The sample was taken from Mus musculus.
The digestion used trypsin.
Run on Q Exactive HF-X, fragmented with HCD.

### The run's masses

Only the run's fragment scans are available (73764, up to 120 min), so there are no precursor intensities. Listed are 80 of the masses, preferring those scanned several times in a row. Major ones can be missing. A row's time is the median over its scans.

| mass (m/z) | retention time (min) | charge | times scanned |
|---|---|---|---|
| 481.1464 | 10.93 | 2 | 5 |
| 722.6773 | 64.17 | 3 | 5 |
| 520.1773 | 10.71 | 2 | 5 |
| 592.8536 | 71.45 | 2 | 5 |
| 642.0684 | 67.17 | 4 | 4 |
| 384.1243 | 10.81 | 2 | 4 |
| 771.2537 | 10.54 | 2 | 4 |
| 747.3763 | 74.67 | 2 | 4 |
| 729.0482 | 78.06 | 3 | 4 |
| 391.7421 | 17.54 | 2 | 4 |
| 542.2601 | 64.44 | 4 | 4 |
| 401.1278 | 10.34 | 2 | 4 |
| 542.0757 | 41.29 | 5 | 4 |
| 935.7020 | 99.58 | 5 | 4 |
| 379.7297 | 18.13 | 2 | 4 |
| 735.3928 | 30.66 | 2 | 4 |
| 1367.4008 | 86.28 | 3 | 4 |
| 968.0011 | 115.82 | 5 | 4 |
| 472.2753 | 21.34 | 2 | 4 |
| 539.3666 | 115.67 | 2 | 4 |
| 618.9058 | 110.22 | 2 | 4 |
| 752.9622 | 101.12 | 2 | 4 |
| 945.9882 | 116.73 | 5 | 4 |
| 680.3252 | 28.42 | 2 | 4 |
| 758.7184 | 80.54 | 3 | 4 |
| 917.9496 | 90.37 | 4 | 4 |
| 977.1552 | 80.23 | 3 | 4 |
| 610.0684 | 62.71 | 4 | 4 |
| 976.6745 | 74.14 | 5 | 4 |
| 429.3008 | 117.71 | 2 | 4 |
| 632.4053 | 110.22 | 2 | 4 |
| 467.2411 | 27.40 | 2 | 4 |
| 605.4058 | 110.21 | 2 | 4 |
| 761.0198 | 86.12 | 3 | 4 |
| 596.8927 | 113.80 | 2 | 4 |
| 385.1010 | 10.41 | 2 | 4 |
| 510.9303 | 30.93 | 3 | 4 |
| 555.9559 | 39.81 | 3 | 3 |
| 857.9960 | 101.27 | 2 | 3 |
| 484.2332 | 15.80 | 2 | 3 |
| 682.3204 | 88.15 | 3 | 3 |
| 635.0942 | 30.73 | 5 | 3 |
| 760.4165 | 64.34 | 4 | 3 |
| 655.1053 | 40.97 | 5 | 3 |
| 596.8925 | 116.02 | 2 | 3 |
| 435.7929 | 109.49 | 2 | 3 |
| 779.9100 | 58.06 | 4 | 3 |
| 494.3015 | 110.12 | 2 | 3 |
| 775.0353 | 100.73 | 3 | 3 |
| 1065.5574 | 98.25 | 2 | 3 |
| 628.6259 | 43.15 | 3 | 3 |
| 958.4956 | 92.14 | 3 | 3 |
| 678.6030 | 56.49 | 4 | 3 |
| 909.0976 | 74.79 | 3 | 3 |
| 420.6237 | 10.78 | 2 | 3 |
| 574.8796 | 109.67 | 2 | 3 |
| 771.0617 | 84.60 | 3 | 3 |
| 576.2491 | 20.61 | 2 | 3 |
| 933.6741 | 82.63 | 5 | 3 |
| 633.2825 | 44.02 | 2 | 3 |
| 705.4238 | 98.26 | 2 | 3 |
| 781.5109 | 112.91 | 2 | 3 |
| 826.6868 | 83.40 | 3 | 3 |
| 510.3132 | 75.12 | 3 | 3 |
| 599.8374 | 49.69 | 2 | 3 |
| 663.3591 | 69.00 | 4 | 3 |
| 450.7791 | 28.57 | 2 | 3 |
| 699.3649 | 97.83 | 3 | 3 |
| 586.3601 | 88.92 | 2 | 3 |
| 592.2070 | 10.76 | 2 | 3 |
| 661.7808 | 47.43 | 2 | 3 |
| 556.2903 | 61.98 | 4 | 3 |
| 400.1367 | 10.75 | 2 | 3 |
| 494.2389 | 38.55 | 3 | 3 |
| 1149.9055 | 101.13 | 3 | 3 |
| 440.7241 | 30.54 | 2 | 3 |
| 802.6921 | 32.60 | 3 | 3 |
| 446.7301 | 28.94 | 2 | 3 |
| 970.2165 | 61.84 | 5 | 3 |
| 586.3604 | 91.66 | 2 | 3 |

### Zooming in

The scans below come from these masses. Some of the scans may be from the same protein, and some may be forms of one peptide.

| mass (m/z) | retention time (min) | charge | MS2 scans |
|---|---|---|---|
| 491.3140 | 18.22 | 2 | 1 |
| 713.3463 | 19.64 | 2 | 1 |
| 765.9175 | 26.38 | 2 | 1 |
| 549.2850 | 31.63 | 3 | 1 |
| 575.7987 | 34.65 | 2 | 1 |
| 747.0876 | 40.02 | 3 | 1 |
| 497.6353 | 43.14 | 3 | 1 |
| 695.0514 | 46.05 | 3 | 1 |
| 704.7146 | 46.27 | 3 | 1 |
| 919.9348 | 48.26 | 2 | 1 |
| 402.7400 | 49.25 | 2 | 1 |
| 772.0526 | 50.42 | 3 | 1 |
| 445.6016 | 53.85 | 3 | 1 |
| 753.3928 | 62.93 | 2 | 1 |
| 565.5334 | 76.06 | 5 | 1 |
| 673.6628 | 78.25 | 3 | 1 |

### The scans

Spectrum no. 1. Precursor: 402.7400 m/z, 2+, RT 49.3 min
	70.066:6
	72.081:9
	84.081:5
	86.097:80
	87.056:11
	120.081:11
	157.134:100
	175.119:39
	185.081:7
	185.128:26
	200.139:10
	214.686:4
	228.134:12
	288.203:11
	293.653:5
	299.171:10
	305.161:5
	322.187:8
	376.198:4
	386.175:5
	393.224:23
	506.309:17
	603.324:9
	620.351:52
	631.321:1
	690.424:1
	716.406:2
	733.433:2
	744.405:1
Suggested sequence: ALNLAFR
Certainty: confident, 99%
Runners-up: -
Annotation:
mz,ion
175.119,y(1) +R
322.187,y(2) +F
393.224,y(3) +A
506.309,y(4) +L
620.351,y(5) +N
733.433,y(6) +L
185.128,b(2) +AL
299.171,b(3) +N
305.161,y(2)-NH3
376.198,y(3)-NH3
603.324,y(5)-NH3
716.406,y(6)-NH3
157.134,a(2)
200.139,LN-CO internal
228.134,LN internal
86.097,imm(L/I)
87.056,imm(N)
120.081,imm(F)

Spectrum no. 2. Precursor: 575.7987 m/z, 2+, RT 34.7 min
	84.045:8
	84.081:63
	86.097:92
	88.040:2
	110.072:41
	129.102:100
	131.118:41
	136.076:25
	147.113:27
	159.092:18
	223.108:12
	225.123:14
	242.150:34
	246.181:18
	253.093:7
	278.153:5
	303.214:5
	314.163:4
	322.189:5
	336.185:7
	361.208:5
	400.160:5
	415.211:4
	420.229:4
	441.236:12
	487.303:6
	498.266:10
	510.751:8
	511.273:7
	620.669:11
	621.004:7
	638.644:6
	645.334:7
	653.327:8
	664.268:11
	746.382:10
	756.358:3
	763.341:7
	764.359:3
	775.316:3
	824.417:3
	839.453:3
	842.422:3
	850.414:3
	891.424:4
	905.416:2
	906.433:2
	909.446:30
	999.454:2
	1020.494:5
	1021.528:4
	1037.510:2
Suggested sequence: LQYTFHDVK
Certainty: confident, 99%
Runners-up: -
Annotation:
mz,ion
147.113,y(1) +K
246.181,y(2) +V
361.208,y(3) +D
498.266,y(4) +H
645.334,y(5) +F
746.382,y(6) +T
909.446,y(7) +Y
1037.510,y(8) +Q
242.150,b(2) +LQ
653.327,b(5) +YTF
905.416,b(7) +HD
129.102,y(1)-H2O
314.163,y(5)-H2O 2+
225.123,b(2)-NH3
253.093,HD internal
400.160,FHD internal
84.045,imm(Q-NH3)
84.081,imm(K-NH3)
86.097,imm(L/I)
88.040,imm(D)
110.072,imm(H)
136.076,imm(Y)

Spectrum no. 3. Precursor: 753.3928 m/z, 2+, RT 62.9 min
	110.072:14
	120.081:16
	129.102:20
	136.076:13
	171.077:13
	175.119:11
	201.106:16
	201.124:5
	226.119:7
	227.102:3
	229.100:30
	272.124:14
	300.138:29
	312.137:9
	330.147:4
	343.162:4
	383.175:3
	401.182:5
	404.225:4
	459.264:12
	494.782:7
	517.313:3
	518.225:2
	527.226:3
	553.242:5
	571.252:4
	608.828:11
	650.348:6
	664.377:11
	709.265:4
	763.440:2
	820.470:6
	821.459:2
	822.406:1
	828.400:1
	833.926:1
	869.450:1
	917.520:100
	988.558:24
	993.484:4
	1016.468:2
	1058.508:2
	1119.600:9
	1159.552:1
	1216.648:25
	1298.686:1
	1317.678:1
Suggested sequence: STTPMAPGVFLTQR
Certainty: confident, 99%
Runners-up: -
Annotation:
mz,ion
175.119,y(1) +R
404.225,y(3) +TQ
517.313,y(4) +L
664.377,y(5) +F
763.440,y(6) +V
820.470,y(7) +G
917.520,y(8) +P
459.264,y(8) 2+
988.558,y(9) +A
494.782,y(9) 2+
1119.600,y(10) +M
1216.648,y(11) +P
608.828,y(11) 2+
518.225,b(5)
650.348,y(12)-H2O 2+
171.077,b(2)-H2O
272.124,b(3)-H2O
571.252,b(6)-H2O
201.106,PM-CO internal
226.119,APG internal
229.100,PM internal
300.138,PMA internal
312.137,TPM-H2O internal
330.147,TPM internal
401.182,TPMA internal
120.081,imm(F)

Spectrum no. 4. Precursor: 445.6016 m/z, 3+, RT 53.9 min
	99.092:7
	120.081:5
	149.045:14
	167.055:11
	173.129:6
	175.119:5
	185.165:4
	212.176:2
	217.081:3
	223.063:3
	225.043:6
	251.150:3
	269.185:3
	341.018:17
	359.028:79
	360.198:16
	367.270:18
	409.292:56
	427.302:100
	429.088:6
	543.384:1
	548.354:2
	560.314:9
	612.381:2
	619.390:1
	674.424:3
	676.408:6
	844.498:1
Suggested sequence: ALIHLAGVSLGQR
Certainty: probable, 90%
Runners-up: -
Annotation:
mz,ion
175.119,y(1) +R
360.198,y(3) +GQ
560.314,y(5) +SL
548.354,b(5)
619.390,b(6) +A
676.408,b(7) +G
844.498,b(9)-H2O

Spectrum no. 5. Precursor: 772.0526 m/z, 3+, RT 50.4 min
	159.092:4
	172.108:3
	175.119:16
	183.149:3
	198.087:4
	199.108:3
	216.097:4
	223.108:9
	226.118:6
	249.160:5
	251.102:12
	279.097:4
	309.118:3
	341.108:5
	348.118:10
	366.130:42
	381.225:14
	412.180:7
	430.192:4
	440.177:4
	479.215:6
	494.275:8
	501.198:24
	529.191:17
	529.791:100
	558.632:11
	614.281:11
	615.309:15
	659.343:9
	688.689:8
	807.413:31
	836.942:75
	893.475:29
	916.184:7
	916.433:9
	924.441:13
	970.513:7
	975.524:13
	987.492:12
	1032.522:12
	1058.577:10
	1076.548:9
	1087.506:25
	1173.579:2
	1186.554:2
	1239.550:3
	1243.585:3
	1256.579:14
Suggested sequence: YSDYIKGSNLDAPEPYRIGR
Certainty: probable, 90%
Runners-up: -
Annotation:
mz,ion
175.119,y(1) +R
381.225,y(6) 2+
494.275,y(8) 2+ +PE
1058.577,y(9) +A
529.791,y(9) 2+
836.942,y(15) 2+
893.475,y(16) 2+ +I
1032.522,y(18) 2+ +DY
688.689,y(18) 3+
251.102,b(2) +YS
366.130,b(3) +D
529.191,b(4) +Y
1256.579,b(11)
970.513,y(8)-NH3
348.118,b(3)-H2O
1239.550,b(11)-NH3
223.108,a(2)
501.198,a(4)
279.097,DY internal
430.192,SNLD internal
479.215,SDYI internal

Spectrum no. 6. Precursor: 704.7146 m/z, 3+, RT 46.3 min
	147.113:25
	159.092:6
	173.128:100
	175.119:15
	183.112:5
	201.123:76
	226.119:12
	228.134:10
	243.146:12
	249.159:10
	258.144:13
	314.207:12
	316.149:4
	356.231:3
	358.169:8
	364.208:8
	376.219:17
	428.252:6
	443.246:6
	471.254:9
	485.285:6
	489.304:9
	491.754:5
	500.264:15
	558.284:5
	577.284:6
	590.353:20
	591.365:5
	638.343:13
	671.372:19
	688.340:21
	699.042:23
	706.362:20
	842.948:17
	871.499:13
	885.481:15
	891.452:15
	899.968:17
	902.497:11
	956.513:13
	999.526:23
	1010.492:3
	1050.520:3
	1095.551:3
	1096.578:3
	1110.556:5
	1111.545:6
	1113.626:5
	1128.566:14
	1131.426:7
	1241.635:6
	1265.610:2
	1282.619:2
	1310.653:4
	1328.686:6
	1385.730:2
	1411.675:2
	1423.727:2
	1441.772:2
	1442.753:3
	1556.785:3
Suggested sequence: SLLNKDLSLENGTHTLTQK
Certainty: confident, 99%
Runners-up: -
Annotation:
mz,ion
147.113,y(1) +K
376.219,y(3) +TQ
489.304,y(4) +L
590.353,y(5) +T
364.208,y(6) 2+ +H
885.481,y(8) +GT
443.246,y(8) 2+
999.526,y(9) +N
500.264,y(9) 2+
1128.566,y(10) +E
1241.635,y(11) +L
1328.686,y(12) +S
1441.772,y(13) +L
1556.785,y(14) +D
842.948,y(15) 2+ +K
899.968,y(16) 2+ +N
956.513,y(17) 2+ +L
201.123,b(2) +SL
314.207,b(3) +L
428.252,b(4) +N
671.372,b(6) +KD
871.499,b(8) +LS
1113.626,b(10) +LE
1385.730,b(13) +NGT
258.144,y(2)-NH3
491.754,y(9)-NH3 2+
1110.556,y(10)-H2O
1111.545,y(10)-NH3
891.452,y(16)-NH3 2+
183.112,b(2)-H2O
1096.578,b(10)-NH3
173.128,a(2)
699.042,parent-NH3 3+
228.134,LN internal
243.146,NK internal
316.149,DLS internal
356.231,LNK internal
471.254,LNKD internal

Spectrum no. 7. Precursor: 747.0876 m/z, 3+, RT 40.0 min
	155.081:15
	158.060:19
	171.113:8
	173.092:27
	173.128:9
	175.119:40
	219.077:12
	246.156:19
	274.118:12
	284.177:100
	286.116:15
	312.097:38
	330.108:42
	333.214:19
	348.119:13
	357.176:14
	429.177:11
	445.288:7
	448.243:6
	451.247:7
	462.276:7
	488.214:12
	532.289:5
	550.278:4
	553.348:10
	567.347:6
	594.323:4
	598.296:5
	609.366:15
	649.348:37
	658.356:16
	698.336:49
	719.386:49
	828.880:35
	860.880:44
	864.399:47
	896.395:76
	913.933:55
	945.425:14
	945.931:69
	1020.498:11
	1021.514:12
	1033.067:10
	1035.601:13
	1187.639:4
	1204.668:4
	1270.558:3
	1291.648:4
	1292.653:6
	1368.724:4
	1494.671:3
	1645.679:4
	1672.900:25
Suggested sequence: TAPARVPALASPAGSLPDHVRR
Certainty: possible, 60%
Runners-up: -
Annotation:
mz,ion
175.119,y(1) +R
567.347,y(4) +HVR
284.177,y(4) 2+
173.092,b(2) +TA
1035.601,b(11)
1672.900,b(18)
1033.067,b(21) 2+ +HVR
1187.639,y(11)-NH3
594.323,y(11)-NH3 2+
155.081,b(2)-H2O

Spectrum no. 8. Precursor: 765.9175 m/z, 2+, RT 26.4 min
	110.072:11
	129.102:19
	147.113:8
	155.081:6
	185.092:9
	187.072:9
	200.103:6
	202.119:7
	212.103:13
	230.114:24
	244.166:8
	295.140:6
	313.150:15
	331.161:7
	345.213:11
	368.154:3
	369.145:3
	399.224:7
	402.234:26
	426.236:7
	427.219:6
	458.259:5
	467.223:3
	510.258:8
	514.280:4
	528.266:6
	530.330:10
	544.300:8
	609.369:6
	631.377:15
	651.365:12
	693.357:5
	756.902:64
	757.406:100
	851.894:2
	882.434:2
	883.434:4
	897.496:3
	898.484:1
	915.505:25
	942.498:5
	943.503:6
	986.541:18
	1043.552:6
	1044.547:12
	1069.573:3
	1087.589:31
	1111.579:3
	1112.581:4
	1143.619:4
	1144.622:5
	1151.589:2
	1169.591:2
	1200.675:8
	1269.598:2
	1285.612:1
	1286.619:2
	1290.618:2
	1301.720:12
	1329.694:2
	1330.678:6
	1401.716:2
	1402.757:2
Suggested sequence: QTTITAHFTKGPTK
Certainty: confident, 99%
Runners-up: -
Annotation:
mz,ion
147.113,y(1) +K
345.213,y(3) +PT
402.234,y(4) +G
530.330,y(5) +K
631.377,y(6) +T
915.505,y(8) +HF
458.259,y(8) 2+
986.541,y(9) +A
1087.589,y(10) +T
544.300,y(10) 2+
1200.675,y(11) +I
1301.720,y(12) +T
651.365,y(12) 2+
1402.757,y(13) +T
230.114,b(2) +QT
331.161,b(3) +T
129.102,y(1)-H2O
897.496,y(8)-H2O
898.484,y(8)-NH3
1069.573,y(10)-H2O
212.103,b(2)-H2O
313.150,b(3)-H2O
426.236,b(4)-H2O
427.219,b(4)-NH3
528.266,b(5)-NH3
883.434,b(8)-NH3
1112.581,b(10)-NH3
1169.591,b(11)-NH3
202.119,a(2)
757.406,parent-NH3 2+
155.081,GP internal
514.280,HFTK internal
110.072,imm(H)

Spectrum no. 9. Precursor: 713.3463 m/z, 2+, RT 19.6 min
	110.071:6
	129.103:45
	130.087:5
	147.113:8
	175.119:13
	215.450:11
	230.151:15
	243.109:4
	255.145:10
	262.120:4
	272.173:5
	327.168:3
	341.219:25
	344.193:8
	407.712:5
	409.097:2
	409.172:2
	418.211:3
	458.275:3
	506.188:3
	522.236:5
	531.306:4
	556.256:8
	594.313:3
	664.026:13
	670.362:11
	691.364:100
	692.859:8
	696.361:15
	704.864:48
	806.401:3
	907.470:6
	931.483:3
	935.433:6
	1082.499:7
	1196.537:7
Suggested sequence: TKNFEDPPNHAR
Certainty: confident, 99%
Runners-up: -
Annotation:
mz,ion
175.119,y(1) +R
594.313,y(5)
691.364,y(6) +P
806.401,y(7) +D
935.433,y(8) +E
1082.499,y(9) +F
1196.537,y(10) +N
230.151,b(2) +TK
344.193,b(3) +N
522.236,b(9) 2+
327.168,b(3)-NH3
262.120,NF internal
506.188,NFED internal
110.071,imm(H)

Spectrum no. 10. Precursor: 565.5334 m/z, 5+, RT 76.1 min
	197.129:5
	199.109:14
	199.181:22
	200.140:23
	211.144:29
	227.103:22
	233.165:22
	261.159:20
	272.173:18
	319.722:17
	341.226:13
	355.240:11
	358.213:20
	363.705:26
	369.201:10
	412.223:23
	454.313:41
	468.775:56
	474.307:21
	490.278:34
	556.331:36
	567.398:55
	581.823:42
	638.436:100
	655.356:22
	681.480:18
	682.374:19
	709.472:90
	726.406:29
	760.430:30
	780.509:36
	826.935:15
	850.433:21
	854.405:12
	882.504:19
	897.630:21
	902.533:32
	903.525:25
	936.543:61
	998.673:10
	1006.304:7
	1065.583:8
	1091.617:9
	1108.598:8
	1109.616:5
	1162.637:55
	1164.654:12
Suggested sequence: RAIILAAAPGEKLPLFPEPLHVFAPR
Certainty: confident, 99%
Runners-up: -
Annotation:
mz,ion
272.173,y(2) +PR
490.278,y(4) +FA
726.406,y(6) +HV
363.705,y(6) 2+
936.543,y(8) +PL
468.775,y(8) 2+
1065.583,y(9) +E
1162.637,y(10) +P
581.823,y(10) 2+
655.356,y(11) 2+ +F
760.430,y(13) 2+ +PL
341.226,b(3) +RAI
454.313,b(4) +I
567.398,b(5) +L
638.436,b(6) +A
319.722,b(6) 2+
709.472,b(7) +A
355.240,b(7) 2+
780.509,b(8) +A
681.480,a(7)
199.109,PE-CO internal
211.144,LP internal
227.103,PE internal
233.165,LF-CO internal
261.159,LF internal
358.213,PLF internal
412.223,PGEK internal

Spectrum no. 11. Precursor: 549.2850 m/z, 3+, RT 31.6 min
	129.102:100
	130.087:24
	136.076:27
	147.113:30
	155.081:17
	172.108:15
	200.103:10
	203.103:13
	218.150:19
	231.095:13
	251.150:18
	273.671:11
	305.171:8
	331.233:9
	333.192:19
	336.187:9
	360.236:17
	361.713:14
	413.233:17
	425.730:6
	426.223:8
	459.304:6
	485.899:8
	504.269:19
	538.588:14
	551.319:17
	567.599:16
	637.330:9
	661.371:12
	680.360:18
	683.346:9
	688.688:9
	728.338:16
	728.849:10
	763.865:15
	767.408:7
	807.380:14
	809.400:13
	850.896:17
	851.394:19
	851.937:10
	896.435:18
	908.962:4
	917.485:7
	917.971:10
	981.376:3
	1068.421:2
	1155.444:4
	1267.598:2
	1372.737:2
Suggested sequence: LHKEELSEEGYLAK
Certainty: confident, 99%
Runners-up: -
Annotation:
mz,ion
147.113,y(1) +K
218.150,y(2) +A
331.233,y(3) +L
551.319,y(5) +GY
680.360,y(6) +E
809.400,y(7) +E
896.435,y(8) +S
1267.598,y(11) +EEL
251.150,b(2) +LH
637.330,b(5) +KEE
129.102,y(1)-H2O
130.087,y(1)-NH3
136.076,imm(Y)

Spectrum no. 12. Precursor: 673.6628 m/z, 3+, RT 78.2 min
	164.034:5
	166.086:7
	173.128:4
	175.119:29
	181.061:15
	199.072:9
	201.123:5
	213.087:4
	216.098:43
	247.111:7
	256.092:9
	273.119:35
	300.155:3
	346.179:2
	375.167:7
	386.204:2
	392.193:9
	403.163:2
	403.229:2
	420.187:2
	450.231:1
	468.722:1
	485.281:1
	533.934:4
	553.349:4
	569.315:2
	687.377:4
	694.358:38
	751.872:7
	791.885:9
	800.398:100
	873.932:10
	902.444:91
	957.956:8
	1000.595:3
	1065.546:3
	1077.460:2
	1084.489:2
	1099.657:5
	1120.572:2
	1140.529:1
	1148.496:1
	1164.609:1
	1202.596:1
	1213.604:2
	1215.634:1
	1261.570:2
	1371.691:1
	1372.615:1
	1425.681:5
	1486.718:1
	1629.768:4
Suggested sequence: SQGFPDSYRFFGNILDR
Certainty: confident, 99%
Runners-up: -
Annotation:
mz,ion
175.119,y(1) +R
403.229,y(3) +LD
687.377,y(6) +GNI
569.315,y(9) 2+ +RFF
694.358,y(11) 2+ +SY
751.872,y(12) 2+ +D
800.398,y(13) 2+ +P
873.932,y(14) 2+ +F
902.444,y(15) 2+ +G
216.098,b(2) +SQ
273.119,b(3) +G
420.187,b(4) +F
386.204,y(3)-NH3
791.885,y(13)-NH3 2+
957.956,y(16)-NH3 2+
199.072,b(2)-NH3
256.092,b(3)-NH3
403.163,b(4)-NH3
392.193,a(4)
213.087,PD internal

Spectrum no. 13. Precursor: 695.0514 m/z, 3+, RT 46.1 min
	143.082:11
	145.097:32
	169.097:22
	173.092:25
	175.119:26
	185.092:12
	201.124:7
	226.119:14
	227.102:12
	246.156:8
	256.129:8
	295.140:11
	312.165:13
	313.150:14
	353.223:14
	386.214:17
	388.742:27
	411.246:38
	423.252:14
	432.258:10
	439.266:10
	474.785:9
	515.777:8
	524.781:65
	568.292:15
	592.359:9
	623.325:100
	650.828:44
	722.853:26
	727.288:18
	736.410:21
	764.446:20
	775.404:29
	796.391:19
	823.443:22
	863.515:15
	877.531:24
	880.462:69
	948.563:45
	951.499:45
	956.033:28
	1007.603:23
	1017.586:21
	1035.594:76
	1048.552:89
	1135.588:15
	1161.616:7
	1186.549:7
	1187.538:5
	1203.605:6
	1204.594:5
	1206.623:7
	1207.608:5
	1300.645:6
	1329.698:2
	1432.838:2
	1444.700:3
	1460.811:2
Suggested sequence: TAPARVPALASPAGSLPDHVR
Certainty: confident, 99%
Runners-up: -
Annotation:
mz,ion
175.119,y(1) +R
411.246,y(3) +HV
623.325,y(5) +PD
312.165,y(5) 2+
736.410,y(6) +L
823.443,y(7) +S
880.462,y(8) +G
951.499,y(9) +A
1048.552,y(10) +P
524.781,y(10) 2+
1135.588,y(11) +S
568.292,y(11) 2+
1206.623,y(12) +A
956.033,y(19) 2+
173.092,b(2) +TA
764.446,b(8)
877.531,b(9) +L
439.266,b(9) 2+
948.563,b(10) +A
474.785,b(10) 2+
1035.594,b(11) +S
1460.811,b(16)
515.777,y(10)-H2O 2+
1017.586,b(11)-H2O
145.097,a(2)
1007.603,a(11)
169.097,AP internal
185.092,SP internal
201.124,SL internal
226.119,PAG internal
256.129,ASP internal
313.150,SPAG internal
592.359,PARVPA internal

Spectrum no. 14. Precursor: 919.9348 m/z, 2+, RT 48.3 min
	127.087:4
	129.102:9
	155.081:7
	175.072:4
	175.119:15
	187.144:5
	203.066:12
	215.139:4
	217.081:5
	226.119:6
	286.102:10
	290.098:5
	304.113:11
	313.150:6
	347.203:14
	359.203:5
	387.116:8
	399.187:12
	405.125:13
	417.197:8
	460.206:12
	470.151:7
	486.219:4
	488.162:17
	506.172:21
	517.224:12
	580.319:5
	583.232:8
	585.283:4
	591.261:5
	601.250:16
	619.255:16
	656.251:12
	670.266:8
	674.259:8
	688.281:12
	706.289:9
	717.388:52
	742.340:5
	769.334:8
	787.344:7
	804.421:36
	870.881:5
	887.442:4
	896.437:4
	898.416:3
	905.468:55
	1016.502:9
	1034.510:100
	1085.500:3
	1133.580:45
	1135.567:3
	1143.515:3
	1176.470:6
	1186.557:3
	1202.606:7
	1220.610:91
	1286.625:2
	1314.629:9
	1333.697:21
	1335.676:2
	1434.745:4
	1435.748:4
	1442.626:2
Suggested sequence: SDSDTLSVETSPSSVATR
Certainty: confident, 99%
Runners-up: -
Annotation:
mz,ion
175.119,y(1) +R
347.203,y(3) +AT
717.388,y(7)
804.421,y(8) +S
905.468,y(9) +T
1034.510,y(10) +E
1133.580,y(11) +V
1220.610,y(12) +S
1333.697,y(13) +L
1434.745,y(14) +T
203.066,b(2) +SD
290.098,b(3) +S
405.125,b(4) +D
506.172,b(5) +T
619.255,b(6) +L
706.289,b(7) +S
1016.502,y(10)-H2O
1202.606,y(12)-H2O
387.116,b(4)-H2O
488.162,b(5)-H2O
601.250,b(6)-H2O
688.281,b(7)-H2O
787.344,b(8)-H2O
175.072,a(2)
591.261,a(6)
187.144,TL-CO internal
215.139,TL internal
217.081,DT internal
286.102,SDT-H2O internal
304.113,SDT internal
417.197,SDTL internal
1435.748,y(14) M+1

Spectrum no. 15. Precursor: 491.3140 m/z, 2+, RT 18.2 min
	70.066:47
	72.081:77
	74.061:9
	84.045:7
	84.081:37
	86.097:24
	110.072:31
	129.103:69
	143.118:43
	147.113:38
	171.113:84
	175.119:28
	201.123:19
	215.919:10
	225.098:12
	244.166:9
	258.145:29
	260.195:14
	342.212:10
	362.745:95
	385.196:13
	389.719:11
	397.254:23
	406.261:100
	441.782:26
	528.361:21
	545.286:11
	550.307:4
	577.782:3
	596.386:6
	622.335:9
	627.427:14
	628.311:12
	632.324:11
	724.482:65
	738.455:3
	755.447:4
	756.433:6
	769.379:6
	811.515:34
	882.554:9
Suggested sequence: VASPVKRPK
Certainty: confident, 99%
Runners-up: -
Annotation:
mz,ion
147.113,y(1) +K
244.166,y(2) +P
528.361,y(4) +KR
627.427,y(5) +V
724.482,y(6) +P
362.745,y(6) 2+
811.515,y(7) +S
406.261,y(7) 2+
882.554,y(8) +A
441.782,y(8) 2+
171.113,b(2) +VA
258.145,b(3) +S
738.455,b(7)
129.103,y(1)-H2O
397.254,y(7)-H2O 2+
143.118,a(2)
70.066,imm(P)
72.081,imm(V)
84.081,imm(K-NH3)

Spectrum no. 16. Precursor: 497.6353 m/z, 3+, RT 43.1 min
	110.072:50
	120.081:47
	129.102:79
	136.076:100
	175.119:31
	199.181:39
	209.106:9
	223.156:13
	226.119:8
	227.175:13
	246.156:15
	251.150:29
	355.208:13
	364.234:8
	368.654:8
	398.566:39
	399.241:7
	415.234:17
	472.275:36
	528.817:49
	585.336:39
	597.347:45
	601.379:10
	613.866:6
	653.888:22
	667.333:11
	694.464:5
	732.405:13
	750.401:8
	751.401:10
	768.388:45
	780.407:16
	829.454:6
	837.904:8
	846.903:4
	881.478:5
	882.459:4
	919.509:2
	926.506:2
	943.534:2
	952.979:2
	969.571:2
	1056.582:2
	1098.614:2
Suggested sequence: ALIHLAGVSLGQRR
Certainty: probable, 90%
Runners-up: -
Annotation:
mz,ion
175.119,y(1) +R
943.534,y(9)
472.275,y(9) 2+
528.817,y(10) 2+ +L
597.347,y(11) 2+ +H
398.566,y(11) 3+
653.888,y(12) 2+ +I
399.241,y(7)-H2O 2+
601.379,b(6)-H2O
364.234,LIH internal
110.072,imm(H)

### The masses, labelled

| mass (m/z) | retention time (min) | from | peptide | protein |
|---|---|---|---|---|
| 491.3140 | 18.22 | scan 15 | VASPVKRPK | Dnmt1 |
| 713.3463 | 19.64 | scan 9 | TKNFEDPPNHAR | Dnmt1 |
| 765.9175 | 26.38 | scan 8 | QTTITAHFTKGPTK | Dnmt1 |
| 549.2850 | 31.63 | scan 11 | LHKEELSEEGYLAK | Dnmt1 |
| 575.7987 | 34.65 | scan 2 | LQYTFHDVK | Dnmt1 |
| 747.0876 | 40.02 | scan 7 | TAPARVPALASPAGSLPDHVRR (uncertain) | Dnmt1, if the peptide is right |
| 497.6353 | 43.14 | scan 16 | ALIHLAGVSLGQRR | Dnmt1 |
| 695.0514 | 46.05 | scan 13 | TAPARVPALASPAGSLPDHVR | Dnmt1 |
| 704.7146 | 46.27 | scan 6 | SLLNKDLSLENGTHTLTQK | Dnmt1 |
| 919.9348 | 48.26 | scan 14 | SDSDTLSVETSPSSVATR | Dnmt1 |
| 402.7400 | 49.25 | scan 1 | ALNLAFR | Phf8 |
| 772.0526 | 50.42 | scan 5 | YSDYIKGSNLDAPEPYRIGR | Dnmt1 |
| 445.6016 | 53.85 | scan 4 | ALIHLAGVSLGQR | Dnmt1 |
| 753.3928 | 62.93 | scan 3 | STTPMAPGVFLTQR | Phf8 |
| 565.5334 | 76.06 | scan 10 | RAIILAAAPGEKLPLFPEPLHVFAPR | Dnmt1 |
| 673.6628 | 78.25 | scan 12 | SQGFPDSYRFFGNILDR | Dnmt1 |

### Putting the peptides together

- Scans 1 and 3: 2 peptides of Histone lysine demethylase PHF8 (Phf8, Q80TJ7). These scans cover residues 399-405 and 968-981 of its 1023 residues.
- Scans 2, 4, 5, 6, 8, 9, 10, 11, 12, 13, 14, 15 and 16: 13 peptides of DNA (cytosine-5)-methyltransferase 1 (Dnmt1, P13864). These scans cover residues 5-25, 68-81, 84-102, 140-157, 162-175, 589-602, 956-964, 980-999, 1096-1107, 1315-1340, 1458-1466 and 1558-1574 of its 1620 residues. Scan 7 may belong here too.